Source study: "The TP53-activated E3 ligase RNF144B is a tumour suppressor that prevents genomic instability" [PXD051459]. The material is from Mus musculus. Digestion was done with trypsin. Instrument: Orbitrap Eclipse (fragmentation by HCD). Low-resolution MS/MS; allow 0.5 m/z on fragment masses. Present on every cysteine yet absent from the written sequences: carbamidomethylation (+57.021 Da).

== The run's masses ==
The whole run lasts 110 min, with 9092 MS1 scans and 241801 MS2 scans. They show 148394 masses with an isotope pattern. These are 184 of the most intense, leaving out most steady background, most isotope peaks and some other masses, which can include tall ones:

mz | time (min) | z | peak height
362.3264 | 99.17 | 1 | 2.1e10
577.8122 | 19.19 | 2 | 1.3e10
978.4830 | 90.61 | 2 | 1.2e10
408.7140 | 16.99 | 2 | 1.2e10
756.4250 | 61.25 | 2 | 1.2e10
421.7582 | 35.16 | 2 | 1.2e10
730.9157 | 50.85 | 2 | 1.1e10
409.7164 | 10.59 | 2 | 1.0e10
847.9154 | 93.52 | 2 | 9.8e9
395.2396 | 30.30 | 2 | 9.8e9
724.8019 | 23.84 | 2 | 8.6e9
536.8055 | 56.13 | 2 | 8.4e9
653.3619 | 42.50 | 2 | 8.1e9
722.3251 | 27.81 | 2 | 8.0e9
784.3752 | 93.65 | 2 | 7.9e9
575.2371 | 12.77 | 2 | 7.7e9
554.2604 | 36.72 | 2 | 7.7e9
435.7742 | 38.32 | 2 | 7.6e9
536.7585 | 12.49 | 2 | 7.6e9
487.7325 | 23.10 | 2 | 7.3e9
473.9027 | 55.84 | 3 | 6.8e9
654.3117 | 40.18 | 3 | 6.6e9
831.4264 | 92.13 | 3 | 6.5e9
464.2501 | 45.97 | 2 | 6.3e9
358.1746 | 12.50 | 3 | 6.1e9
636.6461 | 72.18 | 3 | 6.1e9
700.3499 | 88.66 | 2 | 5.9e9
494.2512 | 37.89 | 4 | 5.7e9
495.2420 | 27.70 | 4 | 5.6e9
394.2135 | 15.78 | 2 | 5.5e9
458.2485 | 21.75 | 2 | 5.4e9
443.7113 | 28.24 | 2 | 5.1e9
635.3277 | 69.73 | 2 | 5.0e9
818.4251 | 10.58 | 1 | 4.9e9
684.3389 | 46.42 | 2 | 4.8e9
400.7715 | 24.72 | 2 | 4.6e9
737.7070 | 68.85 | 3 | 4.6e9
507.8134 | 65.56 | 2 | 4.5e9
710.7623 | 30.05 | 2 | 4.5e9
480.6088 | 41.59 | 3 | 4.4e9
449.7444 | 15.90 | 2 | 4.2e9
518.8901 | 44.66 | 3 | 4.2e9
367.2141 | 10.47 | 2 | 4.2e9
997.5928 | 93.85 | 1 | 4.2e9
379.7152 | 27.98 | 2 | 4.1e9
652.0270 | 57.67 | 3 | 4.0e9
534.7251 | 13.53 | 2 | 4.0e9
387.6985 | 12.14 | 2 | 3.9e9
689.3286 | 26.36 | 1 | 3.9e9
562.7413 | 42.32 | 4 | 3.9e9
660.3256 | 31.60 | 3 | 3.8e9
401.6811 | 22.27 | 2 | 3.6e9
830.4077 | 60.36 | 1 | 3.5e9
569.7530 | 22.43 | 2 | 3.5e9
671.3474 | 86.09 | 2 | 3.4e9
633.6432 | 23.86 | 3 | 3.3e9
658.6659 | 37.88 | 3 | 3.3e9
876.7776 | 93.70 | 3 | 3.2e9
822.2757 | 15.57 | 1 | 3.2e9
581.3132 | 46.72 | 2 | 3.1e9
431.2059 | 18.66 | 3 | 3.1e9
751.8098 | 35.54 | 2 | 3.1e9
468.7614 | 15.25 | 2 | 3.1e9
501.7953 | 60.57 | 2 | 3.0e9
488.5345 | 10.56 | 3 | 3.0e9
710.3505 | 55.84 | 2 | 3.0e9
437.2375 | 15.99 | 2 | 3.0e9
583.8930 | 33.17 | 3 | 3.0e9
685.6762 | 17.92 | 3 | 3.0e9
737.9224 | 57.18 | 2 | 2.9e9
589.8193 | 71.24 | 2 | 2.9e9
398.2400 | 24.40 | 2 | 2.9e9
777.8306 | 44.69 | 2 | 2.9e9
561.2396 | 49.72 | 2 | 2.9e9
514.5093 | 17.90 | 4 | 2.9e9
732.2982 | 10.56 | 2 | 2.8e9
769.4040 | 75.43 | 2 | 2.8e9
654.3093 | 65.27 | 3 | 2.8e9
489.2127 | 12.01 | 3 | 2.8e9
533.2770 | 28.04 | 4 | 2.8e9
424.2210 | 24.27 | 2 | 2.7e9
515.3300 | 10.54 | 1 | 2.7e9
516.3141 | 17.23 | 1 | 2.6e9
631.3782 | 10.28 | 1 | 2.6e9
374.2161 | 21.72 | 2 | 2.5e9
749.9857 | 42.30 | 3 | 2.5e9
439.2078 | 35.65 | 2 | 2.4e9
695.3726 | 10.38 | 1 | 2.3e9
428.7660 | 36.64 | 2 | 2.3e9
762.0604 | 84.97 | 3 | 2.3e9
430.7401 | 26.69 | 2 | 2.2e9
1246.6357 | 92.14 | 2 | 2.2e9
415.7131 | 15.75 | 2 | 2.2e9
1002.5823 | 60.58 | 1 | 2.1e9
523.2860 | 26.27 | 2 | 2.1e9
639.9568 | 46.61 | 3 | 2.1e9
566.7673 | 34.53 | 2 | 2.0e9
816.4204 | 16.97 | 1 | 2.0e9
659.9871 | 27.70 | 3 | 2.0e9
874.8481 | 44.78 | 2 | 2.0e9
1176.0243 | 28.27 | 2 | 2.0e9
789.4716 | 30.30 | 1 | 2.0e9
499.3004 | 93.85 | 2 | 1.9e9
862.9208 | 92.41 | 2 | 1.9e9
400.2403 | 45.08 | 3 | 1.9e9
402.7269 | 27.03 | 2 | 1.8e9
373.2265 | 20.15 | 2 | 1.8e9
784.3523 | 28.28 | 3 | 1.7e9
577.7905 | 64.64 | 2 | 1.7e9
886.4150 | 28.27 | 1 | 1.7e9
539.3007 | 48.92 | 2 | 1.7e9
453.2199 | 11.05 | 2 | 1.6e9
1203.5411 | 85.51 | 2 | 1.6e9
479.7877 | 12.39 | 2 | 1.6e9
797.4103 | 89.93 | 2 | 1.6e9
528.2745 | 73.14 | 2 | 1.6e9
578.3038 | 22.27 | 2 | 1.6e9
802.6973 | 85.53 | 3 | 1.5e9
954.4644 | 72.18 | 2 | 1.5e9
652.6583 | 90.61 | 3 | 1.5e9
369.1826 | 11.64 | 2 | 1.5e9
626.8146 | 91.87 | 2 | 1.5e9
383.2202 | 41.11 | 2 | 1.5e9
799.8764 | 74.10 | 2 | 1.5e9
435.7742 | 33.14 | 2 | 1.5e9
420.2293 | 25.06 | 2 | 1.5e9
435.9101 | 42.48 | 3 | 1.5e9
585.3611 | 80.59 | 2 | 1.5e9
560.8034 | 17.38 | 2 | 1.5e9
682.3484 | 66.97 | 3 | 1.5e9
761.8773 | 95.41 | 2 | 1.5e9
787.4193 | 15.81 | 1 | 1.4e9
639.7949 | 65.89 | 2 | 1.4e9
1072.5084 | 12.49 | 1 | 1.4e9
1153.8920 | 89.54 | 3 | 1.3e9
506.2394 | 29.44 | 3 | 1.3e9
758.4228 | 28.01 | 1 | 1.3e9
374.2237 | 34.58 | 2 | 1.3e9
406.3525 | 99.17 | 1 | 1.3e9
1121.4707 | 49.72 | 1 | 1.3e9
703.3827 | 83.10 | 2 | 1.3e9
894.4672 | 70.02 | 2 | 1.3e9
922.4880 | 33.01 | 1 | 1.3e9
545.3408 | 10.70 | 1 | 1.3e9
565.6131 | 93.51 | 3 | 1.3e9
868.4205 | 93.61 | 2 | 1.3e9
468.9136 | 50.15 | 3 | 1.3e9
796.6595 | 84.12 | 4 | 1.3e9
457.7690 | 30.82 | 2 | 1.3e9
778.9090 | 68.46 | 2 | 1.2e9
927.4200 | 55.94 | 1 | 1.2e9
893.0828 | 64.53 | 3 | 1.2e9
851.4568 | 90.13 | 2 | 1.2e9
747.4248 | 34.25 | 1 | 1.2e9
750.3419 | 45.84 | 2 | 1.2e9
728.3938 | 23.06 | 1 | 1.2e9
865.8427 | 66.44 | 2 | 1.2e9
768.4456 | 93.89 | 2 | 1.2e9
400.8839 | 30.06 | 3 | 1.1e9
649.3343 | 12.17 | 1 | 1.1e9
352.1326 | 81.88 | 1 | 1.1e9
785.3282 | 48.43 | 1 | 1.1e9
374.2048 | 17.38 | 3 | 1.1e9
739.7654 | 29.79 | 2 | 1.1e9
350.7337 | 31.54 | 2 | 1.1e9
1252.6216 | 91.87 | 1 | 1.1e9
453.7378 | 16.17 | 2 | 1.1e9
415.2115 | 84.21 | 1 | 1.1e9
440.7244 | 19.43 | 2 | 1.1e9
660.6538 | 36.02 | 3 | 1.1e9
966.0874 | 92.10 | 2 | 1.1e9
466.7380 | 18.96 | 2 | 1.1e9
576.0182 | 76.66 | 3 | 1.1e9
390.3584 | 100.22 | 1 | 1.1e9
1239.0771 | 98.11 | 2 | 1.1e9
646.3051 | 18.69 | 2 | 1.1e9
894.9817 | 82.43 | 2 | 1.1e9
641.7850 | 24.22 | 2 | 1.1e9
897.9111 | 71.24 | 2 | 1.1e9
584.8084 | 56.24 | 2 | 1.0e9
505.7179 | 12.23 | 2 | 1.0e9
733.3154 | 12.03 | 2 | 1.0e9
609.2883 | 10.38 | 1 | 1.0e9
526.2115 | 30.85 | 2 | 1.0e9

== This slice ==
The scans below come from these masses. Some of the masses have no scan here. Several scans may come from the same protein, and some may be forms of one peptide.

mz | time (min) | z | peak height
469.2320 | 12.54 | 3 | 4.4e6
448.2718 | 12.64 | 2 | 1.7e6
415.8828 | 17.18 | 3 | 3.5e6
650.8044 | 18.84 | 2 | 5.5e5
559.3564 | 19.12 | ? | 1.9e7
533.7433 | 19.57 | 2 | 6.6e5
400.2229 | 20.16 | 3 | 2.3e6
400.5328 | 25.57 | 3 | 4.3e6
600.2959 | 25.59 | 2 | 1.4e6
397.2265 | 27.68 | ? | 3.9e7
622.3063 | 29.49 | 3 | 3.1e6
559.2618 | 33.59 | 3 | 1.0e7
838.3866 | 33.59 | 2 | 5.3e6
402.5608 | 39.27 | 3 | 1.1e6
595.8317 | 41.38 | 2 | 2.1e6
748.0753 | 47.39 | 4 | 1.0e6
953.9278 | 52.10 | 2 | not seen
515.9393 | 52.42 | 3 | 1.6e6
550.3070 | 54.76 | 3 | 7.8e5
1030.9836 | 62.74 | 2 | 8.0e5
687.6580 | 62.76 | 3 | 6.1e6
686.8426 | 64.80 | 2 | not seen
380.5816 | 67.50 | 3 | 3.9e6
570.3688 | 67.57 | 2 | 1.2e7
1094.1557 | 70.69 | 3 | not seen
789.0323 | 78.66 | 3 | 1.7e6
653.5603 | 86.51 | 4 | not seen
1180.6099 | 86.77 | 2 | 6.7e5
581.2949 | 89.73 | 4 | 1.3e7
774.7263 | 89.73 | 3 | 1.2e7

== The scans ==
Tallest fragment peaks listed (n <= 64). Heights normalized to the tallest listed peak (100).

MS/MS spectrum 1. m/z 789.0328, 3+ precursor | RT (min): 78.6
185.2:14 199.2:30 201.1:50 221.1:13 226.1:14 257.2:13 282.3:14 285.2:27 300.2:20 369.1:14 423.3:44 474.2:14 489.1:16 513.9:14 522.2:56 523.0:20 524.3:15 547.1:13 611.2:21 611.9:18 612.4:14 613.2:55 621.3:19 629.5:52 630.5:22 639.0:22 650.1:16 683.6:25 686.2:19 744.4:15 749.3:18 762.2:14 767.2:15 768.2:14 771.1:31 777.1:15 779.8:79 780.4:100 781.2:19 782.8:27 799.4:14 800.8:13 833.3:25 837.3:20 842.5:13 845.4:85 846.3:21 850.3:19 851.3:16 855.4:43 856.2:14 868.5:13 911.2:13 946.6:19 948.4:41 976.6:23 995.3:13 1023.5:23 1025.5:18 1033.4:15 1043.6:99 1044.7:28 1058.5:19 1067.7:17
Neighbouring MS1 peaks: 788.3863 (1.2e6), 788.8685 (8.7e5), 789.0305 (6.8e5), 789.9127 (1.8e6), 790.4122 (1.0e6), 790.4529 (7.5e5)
Interpreted peaks: 845.4 [y(7)], 423.3 [y(7)++], 946.6 [y(8) +T], 1043.6 [y(9) +P], 522.2 [y(9)++], 650.1 [y(12)++ +SPA], 1033.4 [y(18)++], 201.1 [b(2) +EA], 300.2 [b(3) +V], 1067.7 [b(9)], 846.3 [y(7) isotope], 1044.7 [y(9) isotope]
Peptide candidates:
1. EAVPFSCEFSPAPTPQECLAK (confidence 90%)
Source protein: Tetratricopeptide repeat protein 27 (Ttc27, Q8CD92)

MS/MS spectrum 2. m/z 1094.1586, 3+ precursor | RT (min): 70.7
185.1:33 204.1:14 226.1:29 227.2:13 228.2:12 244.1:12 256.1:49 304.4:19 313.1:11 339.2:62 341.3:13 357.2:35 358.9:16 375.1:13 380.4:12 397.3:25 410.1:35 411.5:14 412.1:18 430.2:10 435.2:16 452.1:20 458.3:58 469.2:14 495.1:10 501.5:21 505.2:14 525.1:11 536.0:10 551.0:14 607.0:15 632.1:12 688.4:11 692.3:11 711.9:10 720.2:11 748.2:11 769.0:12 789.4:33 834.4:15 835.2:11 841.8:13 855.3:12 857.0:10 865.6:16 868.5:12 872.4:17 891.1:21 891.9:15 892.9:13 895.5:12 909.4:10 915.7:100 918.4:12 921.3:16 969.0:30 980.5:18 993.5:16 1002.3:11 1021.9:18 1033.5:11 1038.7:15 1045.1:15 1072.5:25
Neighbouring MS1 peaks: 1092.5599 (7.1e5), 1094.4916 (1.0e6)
Interpreted peaks: 375.1 [y(3) +LSR], 915.7 [y(8)], 458.3 [y(8)++], 607.0 [y(11)++ +LPS], 185.1 [b(2) +(+42.01)-AA], 256.1 [b(3) +A], 357.2 [b(4) +T], 339.2 [b(4)-H2O], 969.0 [b(23)-H2O++], 410.1 [y(7)++ or b(5)-H2O]
Peptide candidates:
1. (+42.01)-AAATADPGAGNPQAGDSSGGDSGGGLPSPGEQELSR (confidence 90%)
Source protein: Ran-binding protein 10 (Ranbp10, Q6VN19)

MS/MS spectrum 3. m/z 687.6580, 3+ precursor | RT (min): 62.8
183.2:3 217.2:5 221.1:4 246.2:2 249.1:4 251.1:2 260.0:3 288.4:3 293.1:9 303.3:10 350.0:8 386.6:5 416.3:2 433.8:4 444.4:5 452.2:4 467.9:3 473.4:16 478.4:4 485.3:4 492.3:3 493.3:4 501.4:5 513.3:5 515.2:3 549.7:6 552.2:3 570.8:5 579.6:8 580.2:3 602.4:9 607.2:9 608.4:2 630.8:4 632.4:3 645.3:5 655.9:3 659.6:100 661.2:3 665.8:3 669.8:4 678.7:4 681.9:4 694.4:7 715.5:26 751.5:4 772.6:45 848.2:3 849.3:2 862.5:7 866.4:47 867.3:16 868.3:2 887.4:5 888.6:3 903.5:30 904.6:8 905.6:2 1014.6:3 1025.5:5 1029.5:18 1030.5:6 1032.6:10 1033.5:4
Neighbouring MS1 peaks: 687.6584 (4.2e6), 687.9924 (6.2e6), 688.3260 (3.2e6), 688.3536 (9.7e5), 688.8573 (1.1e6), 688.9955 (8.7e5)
Interpreted peaks: 246.2 [y(2) +VK], 303.3 [y(3) +G], 416.3 [y(4) +L], 473.4 [y(5) +G], 602.4 [y(6) +E], 659.6 [y(7) +G], 772.6 [y(8) +L], 903.5 [y(9) +M], 1032.6 [y(10) +E], 655.9 [y(12)++ +DY], 478.4 [b(4)], 607.2 [b(5) +E], 694.4 [b(6) +S], 751.5 [b(7) +G], 866.4 [b(8) +D], 433.8 [b(8)++], 1029.5 [b(9) +Y], 1014.6 [y(10)-H2O], 608.4 [b(5) isotope], 867.3 [b(8) isotope], 904.6 [y(9) isotope], 1030.5 [b(9) isotope], 1033.5 [y(10) isotope]
Peptide candidates:
1. RTGYESGDYEMLGEGLGVK (confidence 99%)
Source protein: Dynactin subunit 2 (Dctn2, Q99KJ8)

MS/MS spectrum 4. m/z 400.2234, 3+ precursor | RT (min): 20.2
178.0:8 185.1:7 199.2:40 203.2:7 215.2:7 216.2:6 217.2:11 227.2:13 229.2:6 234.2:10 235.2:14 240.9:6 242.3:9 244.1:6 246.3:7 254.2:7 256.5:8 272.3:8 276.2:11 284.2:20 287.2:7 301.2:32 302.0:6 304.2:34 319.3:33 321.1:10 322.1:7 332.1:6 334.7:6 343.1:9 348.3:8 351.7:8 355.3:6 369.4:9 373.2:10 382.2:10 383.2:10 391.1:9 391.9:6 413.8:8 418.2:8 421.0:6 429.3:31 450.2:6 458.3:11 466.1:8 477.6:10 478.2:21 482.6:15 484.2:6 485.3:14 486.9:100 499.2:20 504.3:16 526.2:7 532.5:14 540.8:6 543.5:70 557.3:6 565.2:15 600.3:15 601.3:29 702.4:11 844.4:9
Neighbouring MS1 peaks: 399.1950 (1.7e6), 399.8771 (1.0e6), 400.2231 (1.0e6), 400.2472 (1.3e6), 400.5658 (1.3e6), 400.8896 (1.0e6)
Interpreted peaks: 246.3 [y(2) +AR], 244.1 [y(5)++ +LAG], 601.3 [y(6) +N], 301.2 [y(6)++], 199.2 [b(2) +TP], 499.2 [b(6)], 477.6 [b(11)++]
Peptide candidates:
1. TPAASAVNLAGAR (confidence 45%)
2. SFSRSFNLIK (confidence 20%)
3. none of these (confidence 35%)
Source protein: Serine/arginine repetitive matrix protein 2 (Srrm2, Q8BTI8), if the peptide is right

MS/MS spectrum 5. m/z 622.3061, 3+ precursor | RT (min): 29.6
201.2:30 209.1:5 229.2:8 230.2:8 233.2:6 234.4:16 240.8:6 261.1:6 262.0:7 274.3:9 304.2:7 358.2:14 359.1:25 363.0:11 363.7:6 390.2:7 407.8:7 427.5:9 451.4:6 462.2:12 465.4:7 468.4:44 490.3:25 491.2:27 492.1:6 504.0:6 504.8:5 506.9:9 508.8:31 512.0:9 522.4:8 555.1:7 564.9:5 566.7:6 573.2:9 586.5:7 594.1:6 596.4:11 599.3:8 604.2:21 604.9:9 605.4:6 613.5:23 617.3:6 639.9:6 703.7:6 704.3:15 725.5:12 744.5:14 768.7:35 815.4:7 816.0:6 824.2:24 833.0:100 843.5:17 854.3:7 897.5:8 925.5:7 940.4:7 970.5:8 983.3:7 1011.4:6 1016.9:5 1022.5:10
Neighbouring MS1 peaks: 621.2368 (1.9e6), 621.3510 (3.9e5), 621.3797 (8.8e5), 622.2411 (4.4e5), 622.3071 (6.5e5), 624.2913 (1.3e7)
Interpreted peaks: 274.3 [y(2) +VR], 468.4 [y(4) +PP], 596.4 [y(5) +Q], 725.5 [y(6) +E], 925.5 [y(8) +AE], 1022.5 [y(9) +P], 512.0 [y(9)++], 704.3 [y(12)++ +ERV], 768.7 [y(13)++ +E], 833.0 [y(14)++ +E], 897.5 [y(15)++ +E], 201.2 [b(2) +AE], 744.5 [b(6)], 843.5 [b(7) +V], 451.4 [y(4)-NH3], 815.4 [a(7)]
Peptide candidates:
1. AEEEERVPAEEQPPVR (confidence 99%)
Source protein: Activating transcription factor 7-interacting protein 1 (Atf7ip, Q7TT18)

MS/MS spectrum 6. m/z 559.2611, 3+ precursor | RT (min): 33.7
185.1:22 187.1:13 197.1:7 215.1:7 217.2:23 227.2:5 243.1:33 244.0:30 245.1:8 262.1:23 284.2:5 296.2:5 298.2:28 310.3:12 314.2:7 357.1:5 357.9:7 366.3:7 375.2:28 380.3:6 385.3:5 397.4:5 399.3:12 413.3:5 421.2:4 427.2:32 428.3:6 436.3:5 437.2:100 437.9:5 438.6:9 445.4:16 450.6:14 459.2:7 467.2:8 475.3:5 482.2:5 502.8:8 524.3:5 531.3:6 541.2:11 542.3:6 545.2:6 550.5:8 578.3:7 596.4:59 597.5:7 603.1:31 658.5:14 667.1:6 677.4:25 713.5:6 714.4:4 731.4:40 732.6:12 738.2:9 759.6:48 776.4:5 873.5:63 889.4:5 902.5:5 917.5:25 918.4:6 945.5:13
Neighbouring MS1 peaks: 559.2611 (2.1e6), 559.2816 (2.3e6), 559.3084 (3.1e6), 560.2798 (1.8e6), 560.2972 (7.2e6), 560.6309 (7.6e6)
Interpreted peaks: 310.3 [y(2) +YK], 596.4 [y(5) +GTQ], 759.6 [y(6) +Y], 380.3 [y(6)++], 945.5 [y(7) +W], 217.2 [b(2) +TD], 187.1 [b(3)++ +R], 731.4 [b(6) +TEQ], 366.3 [b(6)++], 917.5 [b(7) +W], 459.2 [b(7)++], 541.2 [b(8)++ +Y], 597.5 [y(5) isotope], 732.6 [b(6) isotope], 918.4 [b(7) isotope]
Peptide candidates:
1. TDRTEQWYGTQYK (confidence 99%)
Source protein: Insulin-degrading enzyme (Ide, Q9JHR7)

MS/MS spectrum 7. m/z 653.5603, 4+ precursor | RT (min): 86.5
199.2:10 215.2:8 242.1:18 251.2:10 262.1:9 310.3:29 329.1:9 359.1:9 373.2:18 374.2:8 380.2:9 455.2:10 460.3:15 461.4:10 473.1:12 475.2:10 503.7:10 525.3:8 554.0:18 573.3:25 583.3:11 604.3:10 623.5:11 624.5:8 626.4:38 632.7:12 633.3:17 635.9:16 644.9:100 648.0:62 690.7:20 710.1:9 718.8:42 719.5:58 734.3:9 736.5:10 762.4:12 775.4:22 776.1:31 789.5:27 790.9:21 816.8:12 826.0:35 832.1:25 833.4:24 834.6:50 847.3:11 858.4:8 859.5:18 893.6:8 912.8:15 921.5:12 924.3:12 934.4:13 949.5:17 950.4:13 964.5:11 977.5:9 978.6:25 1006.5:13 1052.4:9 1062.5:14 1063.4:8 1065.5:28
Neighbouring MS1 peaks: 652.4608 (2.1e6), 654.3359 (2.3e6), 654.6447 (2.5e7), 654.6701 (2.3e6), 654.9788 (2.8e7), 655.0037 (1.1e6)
Interpreted peaks: 262.1 [y(2) +DK], 924.3 [y(7)], 1052.4 [y(8) +Q], 690.7 [y(11)++ +DVL], 718.8 [y(12)++ +G], 775.4 [y(13)++ +L], 832.1 [y(14)++ +L], 359.1 [b(3) +KET], 626.4 [b(6) +PGL], 789.5 [b(7) +Y], 949.5 [b(8) +C], 1062.5 [b(9) +L], 950.4 [b(8) isotope], 1063.4 [b(9) isotope]
Peptide candidates:
1. KETPGLYCLLGDVLQDHSCYDK (confidence 99%)
Source protein: Tetratricopeptide repeat protein 27 (Ttc27, Q8CD92)

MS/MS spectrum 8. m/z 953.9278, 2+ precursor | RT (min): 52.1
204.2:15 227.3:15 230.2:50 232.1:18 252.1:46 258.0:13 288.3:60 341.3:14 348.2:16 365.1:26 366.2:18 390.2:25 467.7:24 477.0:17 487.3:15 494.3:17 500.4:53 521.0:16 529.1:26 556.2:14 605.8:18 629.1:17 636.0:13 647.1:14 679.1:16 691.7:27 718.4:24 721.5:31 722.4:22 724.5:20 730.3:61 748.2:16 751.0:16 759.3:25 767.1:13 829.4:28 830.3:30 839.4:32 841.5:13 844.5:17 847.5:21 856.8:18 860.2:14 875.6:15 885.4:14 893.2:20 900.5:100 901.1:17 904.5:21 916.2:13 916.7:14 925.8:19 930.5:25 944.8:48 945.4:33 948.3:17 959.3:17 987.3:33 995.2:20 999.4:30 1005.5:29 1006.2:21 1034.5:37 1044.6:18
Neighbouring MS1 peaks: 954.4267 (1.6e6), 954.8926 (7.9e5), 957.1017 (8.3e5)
Interpreted peaks: 288.3 [y(2) +LR], 500.4 [y(4) +PD], 730.3 [y(6) +TE], 829.4 [y(7) +V], 900.5 [y(8) +A], 999.4 [y(9) +V], 839.4 [y(14)++], 230.2 [b(2) +TQ], 390.2 [b(3) +C], 487.3 [b(4) +P], 748.2 [b(6) +TC], 944.8 [precursor-H2O++]
Peptide candidates:
1. TQCPTCCVAVTEPDLR (confidence 99%)
Source protein: E3 ubiquitin-protein ligase RAD18 (Rad18, Q9QXK2)

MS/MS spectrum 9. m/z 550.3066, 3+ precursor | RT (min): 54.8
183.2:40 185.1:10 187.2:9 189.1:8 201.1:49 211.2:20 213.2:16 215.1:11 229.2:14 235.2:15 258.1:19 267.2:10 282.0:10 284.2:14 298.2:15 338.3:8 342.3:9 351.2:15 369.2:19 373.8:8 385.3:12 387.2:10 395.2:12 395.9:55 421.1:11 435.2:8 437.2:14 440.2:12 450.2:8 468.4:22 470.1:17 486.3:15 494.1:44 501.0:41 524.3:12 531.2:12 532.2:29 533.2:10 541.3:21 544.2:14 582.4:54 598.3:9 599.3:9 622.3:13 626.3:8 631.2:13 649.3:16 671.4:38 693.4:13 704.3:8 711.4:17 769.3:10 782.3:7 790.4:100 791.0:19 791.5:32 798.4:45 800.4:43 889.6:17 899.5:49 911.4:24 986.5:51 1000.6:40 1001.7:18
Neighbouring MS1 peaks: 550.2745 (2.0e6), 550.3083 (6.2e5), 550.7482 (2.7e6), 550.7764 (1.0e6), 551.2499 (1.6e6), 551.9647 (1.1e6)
Interpreted peaks: 494.1 [y(4)], 622.3 [y(5) +Q], 693.4 [y(6) +A], 790.4 [y(7) +P], 395.9 [y(7)++], 1000.6 [y(9) +PL], 501.0 [y(9)++], 582.4 [y(10)++ +Y], 711.4 [y(13)++ +SAV], 229.2 [b(2) +EV], 486.3 [b(5) +SAV], 649.3 [b(6) +Y], 373.8 [b(7)++ +P], 298.2 [b(3)-H2O], 369.2 [b(4)-H2O], 631.2 [b(6)-H2O], 201.1 [a(2)], 1001.7 [y(9) isotope]
Peptide candidates:
1. EVSAVYPLPAQPHLK (confidence 99%)
Source protein: Probable inactive tRNA-specific adenosine deaminase-like protein 3 (Adat3, Q6PAT0)

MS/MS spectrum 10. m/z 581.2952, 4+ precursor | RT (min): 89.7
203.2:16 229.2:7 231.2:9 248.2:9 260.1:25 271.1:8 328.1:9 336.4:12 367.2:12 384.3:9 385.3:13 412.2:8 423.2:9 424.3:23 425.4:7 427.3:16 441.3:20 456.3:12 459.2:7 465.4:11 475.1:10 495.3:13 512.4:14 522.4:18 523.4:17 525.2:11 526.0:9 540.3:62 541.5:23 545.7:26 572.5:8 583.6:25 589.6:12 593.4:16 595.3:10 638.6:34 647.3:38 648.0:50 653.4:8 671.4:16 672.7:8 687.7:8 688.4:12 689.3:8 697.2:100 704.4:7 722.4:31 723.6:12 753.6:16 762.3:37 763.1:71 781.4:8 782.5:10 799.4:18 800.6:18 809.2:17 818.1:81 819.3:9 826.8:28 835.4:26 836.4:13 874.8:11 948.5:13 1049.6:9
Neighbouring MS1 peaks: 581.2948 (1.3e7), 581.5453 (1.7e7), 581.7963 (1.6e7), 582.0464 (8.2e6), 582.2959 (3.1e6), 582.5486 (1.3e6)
Interpreted peaks: 248.2 [y(2) +TK], 385.3 [y(3) +H], 456.3 [y(4) +A], 593.4 [y(5) +H], 722.4 [y(6) +E], 835.4 [y(7) +I], 948.5 [y(8) +L], 1049.6 [y(9) +T], 697.2 [y(12)++ +VED], 762.3 [y(13)++ +M], 271.1 [b(3) +QAA], 384.3 [b(4) +L], 441.3 [b(5) +G], 540.3 [b(6) +V], 671.4 [b(7) +M], 799.4 [b(8) +Q], 231.2 [y(2)-NH3], 704.4 [y(6)-H2O], 423.2 [b(5)-H2O], 424.3 [b(5)-NH3], 522.4 [b(6)-H2O], 653.4 [b(7)-H2O], 781.4 [b(8)-H2O], 367.2 [b(4)-NH3 or y(3)-H2O], 647.3 [y(11)++ or y(17)+++], 425.4 [b(5)-NH3 isotope], 541.5 [b(6) isotope], 723.6 [y(6) isotope], 836.4 [y(7) isotope]
Peptide candidates:
1. QAALGVMQMVEDTLIEHAHTK (confidence 99%)
Source protein: Insulin-degrading enzyme (Ide, Q9JHR7)

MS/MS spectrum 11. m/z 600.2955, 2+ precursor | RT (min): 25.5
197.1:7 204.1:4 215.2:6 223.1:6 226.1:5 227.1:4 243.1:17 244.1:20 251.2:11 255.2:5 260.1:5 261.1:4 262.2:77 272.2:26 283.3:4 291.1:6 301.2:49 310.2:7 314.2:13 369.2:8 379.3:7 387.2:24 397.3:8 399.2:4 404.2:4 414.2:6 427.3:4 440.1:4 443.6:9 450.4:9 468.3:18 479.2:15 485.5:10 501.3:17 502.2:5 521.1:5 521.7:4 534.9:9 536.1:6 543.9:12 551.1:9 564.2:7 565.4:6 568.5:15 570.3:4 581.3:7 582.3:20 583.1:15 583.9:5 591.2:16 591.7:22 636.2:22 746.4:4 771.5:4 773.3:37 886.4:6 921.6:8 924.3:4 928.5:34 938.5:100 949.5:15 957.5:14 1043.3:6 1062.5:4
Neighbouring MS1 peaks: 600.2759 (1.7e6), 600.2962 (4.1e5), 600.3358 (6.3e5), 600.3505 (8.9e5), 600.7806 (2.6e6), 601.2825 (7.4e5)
Interpreted peaks: 262.2 [y(2) +SR], 521.1 [y(4) +VC], 636.2 [y(5) +D], 773.3 [y(6) +H], 387.2 [y(6)++], 886.4 [y(7) +L], 443.6 [y(7)++], 957.5 [y(8) +A], 479.2 [y(8)++], 543.9 [y(9)++ +E], 243.1 [b(2) +LE], 314.2 [b(3) +A], 427.3 [b(4) +L], 564.2 [b(5) +H], 938.5 [b(8) +DVC], 244.1 [y(2)-H2O], 404.2 [y(3)-H2O], 534.9 [y(9)-H2O++], 226.1 [b(2)-NH3], 215.2 [a(2)], 399.2 [a(4)], 591.2 [precursor-H2O++]
Peptide candidates:
1. LEALHDVCSR (confidence 99%)
Source protein: SH3 domain-binding protein 1 (Sh3bp1, P55194)

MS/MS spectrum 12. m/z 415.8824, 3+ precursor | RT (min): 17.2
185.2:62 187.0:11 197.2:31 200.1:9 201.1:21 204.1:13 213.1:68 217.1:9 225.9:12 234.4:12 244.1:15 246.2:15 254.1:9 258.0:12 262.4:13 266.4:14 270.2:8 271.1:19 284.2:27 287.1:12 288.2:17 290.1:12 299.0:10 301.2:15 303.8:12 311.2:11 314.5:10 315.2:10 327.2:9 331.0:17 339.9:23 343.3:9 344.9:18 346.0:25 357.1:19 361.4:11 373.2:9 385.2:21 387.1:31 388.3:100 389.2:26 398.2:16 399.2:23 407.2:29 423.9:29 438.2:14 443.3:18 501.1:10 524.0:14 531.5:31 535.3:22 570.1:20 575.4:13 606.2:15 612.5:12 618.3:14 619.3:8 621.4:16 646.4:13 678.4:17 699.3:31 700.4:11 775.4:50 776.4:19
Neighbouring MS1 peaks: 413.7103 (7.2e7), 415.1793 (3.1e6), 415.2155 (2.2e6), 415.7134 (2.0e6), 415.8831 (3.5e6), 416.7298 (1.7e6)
Interpreted peaks: 290.1 [y(2) +DR], 387.1 [y(3) +P], 621.4 [y(5) +PH], 678.4 [y(6) +G], 339.9 [y(6)++], 775.4 [y(7) +P], 388.3 [y(7)++], 423.9 [y(8)++ +A], 200.1 [b(3) +AGA], 287.1 [b(4) +S], 524.0 [y(10)++ or y(4)], 776.4 [y(7) isotope]
Peptide candidates:
1. AGASLAPGPHPDR (confidence 99%)
Source protein: MAP7 domain-containing protein 1 (Map7d1, A2AJI0)

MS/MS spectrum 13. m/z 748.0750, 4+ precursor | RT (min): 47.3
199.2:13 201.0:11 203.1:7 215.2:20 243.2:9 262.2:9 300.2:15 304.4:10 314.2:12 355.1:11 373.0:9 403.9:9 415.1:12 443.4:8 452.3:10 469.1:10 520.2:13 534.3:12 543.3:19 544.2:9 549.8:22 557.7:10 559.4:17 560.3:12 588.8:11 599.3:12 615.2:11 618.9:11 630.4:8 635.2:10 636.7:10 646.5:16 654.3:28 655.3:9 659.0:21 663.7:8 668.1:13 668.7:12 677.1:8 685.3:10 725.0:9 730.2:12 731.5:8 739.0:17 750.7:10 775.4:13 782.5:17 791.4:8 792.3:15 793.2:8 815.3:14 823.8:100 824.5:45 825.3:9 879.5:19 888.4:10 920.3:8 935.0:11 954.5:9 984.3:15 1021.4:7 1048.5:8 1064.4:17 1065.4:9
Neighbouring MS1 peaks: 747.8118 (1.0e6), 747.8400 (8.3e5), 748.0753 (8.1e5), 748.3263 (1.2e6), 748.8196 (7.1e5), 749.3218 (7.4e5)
Interpreted peaks: 415.1 [y(3) +HMK], 677.1 [y(5) +DF], 792.3 [y(6) +D], 920.3 [y(7) +Q], 1021.4 [y(8) +T], 725.0 [y(12)++], 823.8 [y(14)++ +PT], 888.4 [y(15)++ +E], 355.1 [b(3) +KPE], 469.1 [b(4) +N], 782.5 [b(7) +PSE], 984.3 [b(9) +SD], 543.3 [b(10)++ +T], 635.2 [b(6)-H2O], 793.2 [y(6) isotope]
Peptide candidates:
1. KPENPSESDTEEPTICGPTQDDFHMK (confidence 99%)
Source protein: Protein SAAL1 (Saal1, Q9D2C2)

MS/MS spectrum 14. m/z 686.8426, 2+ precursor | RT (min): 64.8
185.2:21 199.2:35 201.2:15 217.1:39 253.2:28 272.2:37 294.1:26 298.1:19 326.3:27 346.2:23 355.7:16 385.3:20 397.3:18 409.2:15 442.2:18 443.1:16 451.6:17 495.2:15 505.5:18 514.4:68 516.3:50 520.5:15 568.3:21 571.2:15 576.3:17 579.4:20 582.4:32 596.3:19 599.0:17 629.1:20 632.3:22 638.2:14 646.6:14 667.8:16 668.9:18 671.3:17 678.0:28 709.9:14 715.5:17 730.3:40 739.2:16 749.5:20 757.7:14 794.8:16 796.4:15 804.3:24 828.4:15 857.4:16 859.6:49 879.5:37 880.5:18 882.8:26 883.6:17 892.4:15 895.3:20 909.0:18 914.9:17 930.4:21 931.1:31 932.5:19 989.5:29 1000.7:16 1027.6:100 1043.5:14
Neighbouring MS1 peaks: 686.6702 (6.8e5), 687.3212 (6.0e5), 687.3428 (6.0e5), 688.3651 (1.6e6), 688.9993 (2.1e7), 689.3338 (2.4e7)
Interpreted peaks: 516.3 [y(4)], 730.3 [y(6) +TL], 859.6 [y(7) +E], 930.4 [y(8) +A], 1027.6 [y(9) +P], 217.1 [b(2) +TD], 346.2 [b(3) +E], 857.4 [b(8)], 199.2 [b(2)-H2O], 514.4 [y(9)++ or b(5)], 678.0 [precursor-H2O++]
Peptide candidates:
1. TDEPAETLPLMR (confidence 99%)
Source protein: E3 ubiquitin-protein ligase RAD18 (Rad18, Q9QXK2)

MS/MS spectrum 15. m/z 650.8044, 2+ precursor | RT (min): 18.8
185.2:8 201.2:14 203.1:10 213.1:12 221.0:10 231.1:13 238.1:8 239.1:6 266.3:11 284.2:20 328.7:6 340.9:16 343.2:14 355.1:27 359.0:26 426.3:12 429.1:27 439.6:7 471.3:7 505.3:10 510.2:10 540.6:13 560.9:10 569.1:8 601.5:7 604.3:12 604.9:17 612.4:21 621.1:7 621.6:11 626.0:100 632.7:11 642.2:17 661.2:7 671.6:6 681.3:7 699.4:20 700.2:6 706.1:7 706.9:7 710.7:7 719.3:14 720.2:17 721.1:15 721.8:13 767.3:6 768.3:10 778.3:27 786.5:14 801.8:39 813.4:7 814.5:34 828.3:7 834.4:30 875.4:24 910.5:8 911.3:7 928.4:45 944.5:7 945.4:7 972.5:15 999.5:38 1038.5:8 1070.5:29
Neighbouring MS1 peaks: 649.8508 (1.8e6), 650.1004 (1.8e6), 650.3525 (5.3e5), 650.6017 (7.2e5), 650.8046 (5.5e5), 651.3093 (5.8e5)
Interpreted peaks: 343.2 [y(3) +PVK], 612.4 [y(6) +GPD], 699.4 [y(7) +S], 813.4 [y(8) +N], 928.4 [y(9) +N(+0.98)], 999.5 [y(10) +A], 1070.5 [y(11) +A], 231.1 [b(2) +ET], 910.5 [y(9)-H2O], 213.1 [b(2)-H2O], 284.2 [b(3)-H2O], 355.1 [b(4)-H2O], 471.3 [b(5)-NH3], 203.1 [a(2)], 661.2 [a(7)], 700.2 [y(7) isotope]
Peptide candidates:
1. ETAAN(+0.98)NSGPDPVK (confidence 70%)
2. ETAANN(+0.98)SGPDPVK (confidence 30%)
Source protein: MAP7 domain-containing protein 1 (Map7d1, A2AJI0)

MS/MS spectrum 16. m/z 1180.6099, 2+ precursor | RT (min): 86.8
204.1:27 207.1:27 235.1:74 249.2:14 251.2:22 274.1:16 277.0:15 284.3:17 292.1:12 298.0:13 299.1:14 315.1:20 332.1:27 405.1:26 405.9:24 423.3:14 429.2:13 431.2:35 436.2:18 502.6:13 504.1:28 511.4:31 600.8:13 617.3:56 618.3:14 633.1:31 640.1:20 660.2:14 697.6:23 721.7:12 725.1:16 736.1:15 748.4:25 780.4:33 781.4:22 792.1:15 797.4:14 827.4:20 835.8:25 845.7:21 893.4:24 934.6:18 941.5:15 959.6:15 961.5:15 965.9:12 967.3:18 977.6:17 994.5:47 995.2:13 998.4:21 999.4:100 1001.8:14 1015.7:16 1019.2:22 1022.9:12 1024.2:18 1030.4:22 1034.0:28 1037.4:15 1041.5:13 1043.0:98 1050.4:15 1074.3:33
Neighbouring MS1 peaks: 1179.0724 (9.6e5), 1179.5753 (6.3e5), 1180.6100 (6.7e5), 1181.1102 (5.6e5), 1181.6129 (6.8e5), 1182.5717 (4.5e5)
Interpreted peaks: 204.1 [y(2) +GK], 332.1 [y(3) +Q], 431.2 [y(4) +V], 633.1 [y(6) +SD], 748.4 [y(7) +D], 998.4 [y(9) +SY], 994.5 [y(18)++], 1043.0 [y(19)++ +P], 277.0 [b(2) +IY], 780.4 [b(7)], 893.4 [b(8) +L], 315.1 [y(3)-NH3]
Peptide candidates:
1. IYPHGLVLLDLQSYDSDVQGK (confidence 99%)
Source protein: Spermine synthase (Sms, P97355)

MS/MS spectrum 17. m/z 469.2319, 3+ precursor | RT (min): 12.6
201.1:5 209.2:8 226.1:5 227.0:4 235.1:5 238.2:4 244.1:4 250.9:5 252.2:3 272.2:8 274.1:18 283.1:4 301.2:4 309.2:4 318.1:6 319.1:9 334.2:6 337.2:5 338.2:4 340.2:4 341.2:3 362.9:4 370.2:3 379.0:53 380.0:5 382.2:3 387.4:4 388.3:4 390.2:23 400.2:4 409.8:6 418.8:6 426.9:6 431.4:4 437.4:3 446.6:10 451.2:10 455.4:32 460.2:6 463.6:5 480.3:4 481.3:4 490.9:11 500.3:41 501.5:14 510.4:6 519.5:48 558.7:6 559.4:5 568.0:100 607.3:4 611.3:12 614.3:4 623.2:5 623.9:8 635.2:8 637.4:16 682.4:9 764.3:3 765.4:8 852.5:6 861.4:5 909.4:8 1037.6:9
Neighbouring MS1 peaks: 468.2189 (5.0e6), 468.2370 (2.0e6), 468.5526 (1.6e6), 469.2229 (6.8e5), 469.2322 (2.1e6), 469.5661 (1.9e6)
Interpreted peaks: 274.1 [y(2) +VR], 500.3 [y(4) +PE], 637.4 [y(5) +H], 319.1 [y(5)++], 765.4 [y(6) +Q], 852.5 [y(7) +S], 426.9 [y(7)++], 909.4 [y(8) +G], 455.4 [y(8)++], 490.9 [y(9)++ +A], 1037.6 [y(10) +G], 519.5 [y(10)++], 568.0 [y(11)++ +P], 379.0 [y(11)+++], 272.2 [b(3) +AAE], 244.1 [a(3)], 446.6 [y(8)-H2O++ or y(8)-NH3++]
Peptide candidates:
1. AAEPGAGSQHPEVR (confidence 99%)
Source protein: DNA replication licensing factor MCM6 (Mcm6, P97311)

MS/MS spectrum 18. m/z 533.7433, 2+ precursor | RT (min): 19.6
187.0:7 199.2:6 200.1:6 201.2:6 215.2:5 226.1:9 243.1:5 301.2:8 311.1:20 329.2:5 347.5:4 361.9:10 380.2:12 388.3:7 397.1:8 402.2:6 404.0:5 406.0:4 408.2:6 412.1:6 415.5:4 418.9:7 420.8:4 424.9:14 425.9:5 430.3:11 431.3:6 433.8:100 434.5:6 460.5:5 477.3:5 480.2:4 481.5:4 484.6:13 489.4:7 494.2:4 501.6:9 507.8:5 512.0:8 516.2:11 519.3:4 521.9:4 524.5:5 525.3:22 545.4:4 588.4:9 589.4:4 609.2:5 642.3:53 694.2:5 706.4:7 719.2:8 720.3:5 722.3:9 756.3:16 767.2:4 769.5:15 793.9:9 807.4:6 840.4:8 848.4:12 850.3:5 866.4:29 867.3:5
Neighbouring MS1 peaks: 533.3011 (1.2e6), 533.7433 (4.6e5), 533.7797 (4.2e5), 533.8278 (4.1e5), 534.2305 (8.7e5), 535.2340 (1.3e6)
Interpreted peaks: 301.2 [y(3) +GPK], 430.3 [y(4) +E], 545.4 [y(5) +D], 642.3 [y(6) +P], 756.3 [y(7) +N], 311.1 [b(3) +(-17.03)-QAQ], 226.1 [y(2)-H2O], 866.4 [y(8)-H2O], 433.8 [y(8)-H2O++], 408.2 [b(4)-NH3], 397.1 [a(4)], 867.3 [y(8)-H2O isotope]
Peptide candidates:
1. (-17.03)-QAQNPDEGPK (confidence 99%)
Source protein: Adaptin ear-binding coat-associated protein 2 (Necap2, Q9D1J1)

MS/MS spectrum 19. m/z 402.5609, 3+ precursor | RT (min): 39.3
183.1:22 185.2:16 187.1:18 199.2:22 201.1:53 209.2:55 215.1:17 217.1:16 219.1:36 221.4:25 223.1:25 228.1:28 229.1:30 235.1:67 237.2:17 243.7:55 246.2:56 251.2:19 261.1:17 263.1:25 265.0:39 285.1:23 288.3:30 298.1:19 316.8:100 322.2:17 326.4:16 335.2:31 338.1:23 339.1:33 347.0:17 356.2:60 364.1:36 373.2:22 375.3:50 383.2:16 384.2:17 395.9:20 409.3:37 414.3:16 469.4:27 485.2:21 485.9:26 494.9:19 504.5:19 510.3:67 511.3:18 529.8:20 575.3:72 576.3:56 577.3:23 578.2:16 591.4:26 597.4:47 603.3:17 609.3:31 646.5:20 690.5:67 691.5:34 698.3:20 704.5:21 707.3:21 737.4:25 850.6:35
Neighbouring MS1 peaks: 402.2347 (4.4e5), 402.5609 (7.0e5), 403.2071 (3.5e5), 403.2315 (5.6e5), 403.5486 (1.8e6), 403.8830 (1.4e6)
Interpreted peaks: 246.2 [y(2) +VK], 409.3 [y(3) +Y], 510.3 [y(4) +T], 609.3 [y(5) +V], 737.4 [y(6) +Q], 850.6 [y(7) +I], 529.8 [y(9)++ +AH], 219.1 [b(2) +FA], 356.2 [b(3) +H], 469.4 [b(4) +I], 235.1 [b(4)++], 597.4 [b(5) +Q], 229.1 [y(2)-NH3], 201.1 [b(2)-H2O], 511.3 [y(4) isotope]
Peptide candidates:
1. FAHIQVTYVK (confidence 99%)
Source protein: Dedicator of cytokinesis protein 11 (Dock11, A2AF47)

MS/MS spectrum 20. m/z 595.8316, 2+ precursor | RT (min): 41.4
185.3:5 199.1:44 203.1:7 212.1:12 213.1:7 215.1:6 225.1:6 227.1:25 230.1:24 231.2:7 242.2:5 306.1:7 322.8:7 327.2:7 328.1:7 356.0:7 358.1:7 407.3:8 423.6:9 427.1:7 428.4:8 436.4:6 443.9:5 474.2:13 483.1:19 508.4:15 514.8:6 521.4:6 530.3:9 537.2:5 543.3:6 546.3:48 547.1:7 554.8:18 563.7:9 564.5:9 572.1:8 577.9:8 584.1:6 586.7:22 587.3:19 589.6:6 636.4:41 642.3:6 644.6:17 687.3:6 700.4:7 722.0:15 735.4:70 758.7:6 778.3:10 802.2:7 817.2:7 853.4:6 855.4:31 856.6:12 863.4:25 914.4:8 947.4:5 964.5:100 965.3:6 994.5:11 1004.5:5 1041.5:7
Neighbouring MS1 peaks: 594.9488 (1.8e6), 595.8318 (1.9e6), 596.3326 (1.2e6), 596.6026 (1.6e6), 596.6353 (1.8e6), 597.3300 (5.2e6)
Interpreted peaks: 306.1 [y(2) +MR], 407.3 [y(3) +T], 508.4 [y(4) +T], 636.4 [y(5) +Q], 735.4 [y(6) +V], 863.4 [y(7) +Q], 964.5 [y(8) +T], 483.1 [y(8)++], 227.1 [b(2) +LL], 947.4 [y(8)-NH3], 530.3 [y(9)-H2O++], 199.1 [a(2)], 428.4 [a(4)], 586.7 [precursor-H2O++]
Peptide candidates:
1. LLTQVQTTMR (confidence 99%)
Source protein: Dynactin subunit 2 (Dctn2, Q99KJ8)

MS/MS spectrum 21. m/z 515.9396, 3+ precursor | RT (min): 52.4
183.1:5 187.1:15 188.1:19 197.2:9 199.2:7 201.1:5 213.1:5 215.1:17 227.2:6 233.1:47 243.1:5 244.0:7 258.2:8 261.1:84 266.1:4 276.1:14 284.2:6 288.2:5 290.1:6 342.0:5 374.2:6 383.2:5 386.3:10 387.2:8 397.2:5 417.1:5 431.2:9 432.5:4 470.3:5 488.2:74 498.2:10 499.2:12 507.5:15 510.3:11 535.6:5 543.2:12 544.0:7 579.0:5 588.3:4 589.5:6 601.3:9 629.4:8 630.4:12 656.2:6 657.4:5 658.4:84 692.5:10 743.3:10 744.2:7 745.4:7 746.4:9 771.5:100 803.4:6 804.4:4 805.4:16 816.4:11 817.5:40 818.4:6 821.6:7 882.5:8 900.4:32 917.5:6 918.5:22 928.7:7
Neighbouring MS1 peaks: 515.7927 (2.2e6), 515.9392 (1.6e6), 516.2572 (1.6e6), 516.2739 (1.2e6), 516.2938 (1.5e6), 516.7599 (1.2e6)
Interpreted peaks: nothing assigned
Peptide candidates: unassigned

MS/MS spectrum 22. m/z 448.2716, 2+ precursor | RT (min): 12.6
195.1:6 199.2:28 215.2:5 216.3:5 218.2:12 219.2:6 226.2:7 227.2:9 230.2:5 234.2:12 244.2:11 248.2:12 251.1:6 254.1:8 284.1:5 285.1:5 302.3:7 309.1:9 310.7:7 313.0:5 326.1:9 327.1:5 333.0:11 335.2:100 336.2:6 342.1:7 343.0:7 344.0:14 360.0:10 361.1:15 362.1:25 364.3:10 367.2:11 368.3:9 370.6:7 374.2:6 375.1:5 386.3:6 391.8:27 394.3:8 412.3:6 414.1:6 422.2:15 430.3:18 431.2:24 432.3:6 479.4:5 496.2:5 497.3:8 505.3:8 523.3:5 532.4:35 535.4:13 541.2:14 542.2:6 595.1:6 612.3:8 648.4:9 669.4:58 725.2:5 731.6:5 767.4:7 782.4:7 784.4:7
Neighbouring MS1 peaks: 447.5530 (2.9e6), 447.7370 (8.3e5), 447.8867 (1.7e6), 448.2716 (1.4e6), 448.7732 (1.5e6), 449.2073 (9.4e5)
Interpreted peaks: 248.2 [y(2) +TK], 532.4 [y(5) +GNI], 669.4 [y(6) +H], 335.2 [y(6)++], 782.4 [y(7) +L], 391.8 [y(7)++], 227.2 [b(2) +LL], 364.3 [b(3) +H], 535.4 [b(5) +GN], 648.4 [b(6) +I], 230.2 [y(2)-H2O], 199.2 [a(2)]
Peptide candidates:
1. LLHGNITK (confidence 99%)
Source protein: Insulin-degrading enzyme (Ide, Q9JHR7)

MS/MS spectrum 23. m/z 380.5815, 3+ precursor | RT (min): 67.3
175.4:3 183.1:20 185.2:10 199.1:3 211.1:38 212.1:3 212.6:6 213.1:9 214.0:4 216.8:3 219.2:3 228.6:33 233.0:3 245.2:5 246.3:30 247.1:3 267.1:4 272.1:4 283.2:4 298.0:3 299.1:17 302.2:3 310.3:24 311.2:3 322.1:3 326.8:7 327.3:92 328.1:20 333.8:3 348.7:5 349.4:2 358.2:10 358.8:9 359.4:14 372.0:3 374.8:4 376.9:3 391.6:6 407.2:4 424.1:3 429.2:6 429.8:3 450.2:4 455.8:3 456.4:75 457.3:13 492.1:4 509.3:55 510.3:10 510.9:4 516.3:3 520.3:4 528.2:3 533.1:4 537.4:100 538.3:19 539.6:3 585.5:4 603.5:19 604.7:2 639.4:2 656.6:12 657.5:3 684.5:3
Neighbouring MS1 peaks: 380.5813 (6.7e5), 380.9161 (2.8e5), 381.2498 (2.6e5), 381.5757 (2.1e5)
Interpreted peaks: 246.3 [y(2) +VK], 359.4 [y(3) +L], 456.4 [y(4) +P], 603.5 [y(5) +F], 358.8 [y(6)++ +L], 327.3 [b(3) +RGL], 213.1 [b(4)++ +P], 537.4 [b(5) +L], 684.5 [b(6) +F], 310.3 [b(3)-NH3], 299.1 [a(3)], 457.3 [y(4) isotope], 538.3 [b(5) isotope], 604.7 [y(5) isotope]
Peptide candidates:
1. RGLPLFPLVK (confidence 99%)
Source protein: Insulin-degrading enzyme (Ide, Q9JHR7)

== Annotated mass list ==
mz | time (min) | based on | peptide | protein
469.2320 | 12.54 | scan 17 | AAEPGAGSQHPEVR | Mcm6
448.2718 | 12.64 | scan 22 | LLHGNITK | Ide
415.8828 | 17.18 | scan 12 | AGASLAPGPHPDR | Map7d1
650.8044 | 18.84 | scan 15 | ETAAN(+0.98)NSGPDPVK (site uncertain) | Map7d1
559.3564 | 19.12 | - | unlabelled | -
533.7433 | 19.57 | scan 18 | (-17.03)-QAQNPDEGPK | Necap2
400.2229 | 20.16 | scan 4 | TPAASAVNLAGAR (only a guess) | Srrm2, if the peptide is right
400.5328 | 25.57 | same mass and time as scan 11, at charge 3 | LEALHDVCSR | Sh3bp1
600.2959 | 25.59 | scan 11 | LEALHDVCSR | Sh3bp1
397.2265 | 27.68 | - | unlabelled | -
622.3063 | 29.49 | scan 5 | AEEEERVPAEEQPPVR | Atf7ip
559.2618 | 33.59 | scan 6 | TDRTEQWYGTQYK | Ide
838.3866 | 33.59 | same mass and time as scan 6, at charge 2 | TDRTEQWYGTQYK | Ide
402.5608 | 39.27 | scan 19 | FAHIQVTYVK | Dock11
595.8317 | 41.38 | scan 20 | LLTQVQTTMR | Dctn2
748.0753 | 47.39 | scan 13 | KPENPSESDTEEPTICGPTQDDFHMK | Saal1
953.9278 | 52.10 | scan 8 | TQCPTCCVAVTEPDLR | Rad18
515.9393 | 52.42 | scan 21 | unlabelled | -
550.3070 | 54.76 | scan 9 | EVSAVYPLPAQPHLK | Adat3
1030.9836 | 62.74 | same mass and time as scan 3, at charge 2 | RTGYESGDYEMLGEGLGVK | Dctn2
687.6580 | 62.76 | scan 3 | RTGYESGDYEMLGEGLGVK | Dctn2
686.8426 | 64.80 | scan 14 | TDEPAETLPLMR | Rad18
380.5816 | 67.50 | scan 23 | RGLPLFPLVK | Ide
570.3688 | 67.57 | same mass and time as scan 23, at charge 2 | RGLPLFPLVK | Ide
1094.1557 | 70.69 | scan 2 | (+42.01)-AAATADPGAGNPQAGDSSGGDSGGGLPSPGEQELSR | Ranbp10
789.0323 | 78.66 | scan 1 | EAVPFSCEFSPAPTPQECLAK | Ttc27
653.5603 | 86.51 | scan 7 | KETPGLYCLLGDVLQDHSCYDK | Ttc27
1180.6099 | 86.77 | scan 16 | IYPHGLVLLDLQSYDSDVQGK | Sms
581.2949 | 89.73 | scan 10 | QAALGVMQMVEDTLIEHAHTK | Ide
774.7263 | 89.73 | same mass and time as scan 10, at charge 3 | QAALGVMQMVEDTLIEHAHTK | Ide

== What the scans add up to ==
- Scans 1 and 7: 2 peptides of Tetratricopeptide repeat protein 27 (Ttc27, Q8CD92). These scans cover residues 297-317 and 500-521 of its 847 residues.
- Scans 3 and 20: 2 peptides of Dynactin subunit 2 (Dctn2, Q99KJ8). These scans cover residues 78-96 and 371-380 of its 402 residues.
- Scans 6, 10, 22 and 23: 4 peptides of Insulin-degrading enzyme (Ide, Q9JHR7). These scans cover residues 489-501, 728-756 and 1000-1009 of its 1019 residues.
- Scans 8 and 14: 2 peptides of E3 ubiquitin-protein ligase RAD18 (Rad18, Q9QXK2). These scans cover residues 58-73 and 399-410 of its 509 residues.
- Scans 12 and 15: 2 peptides of MAP7 domain-containing protein 1 (Map7d1, A2AJI0). These scans cover residues 341-353 and 740-752 of its 846 residues.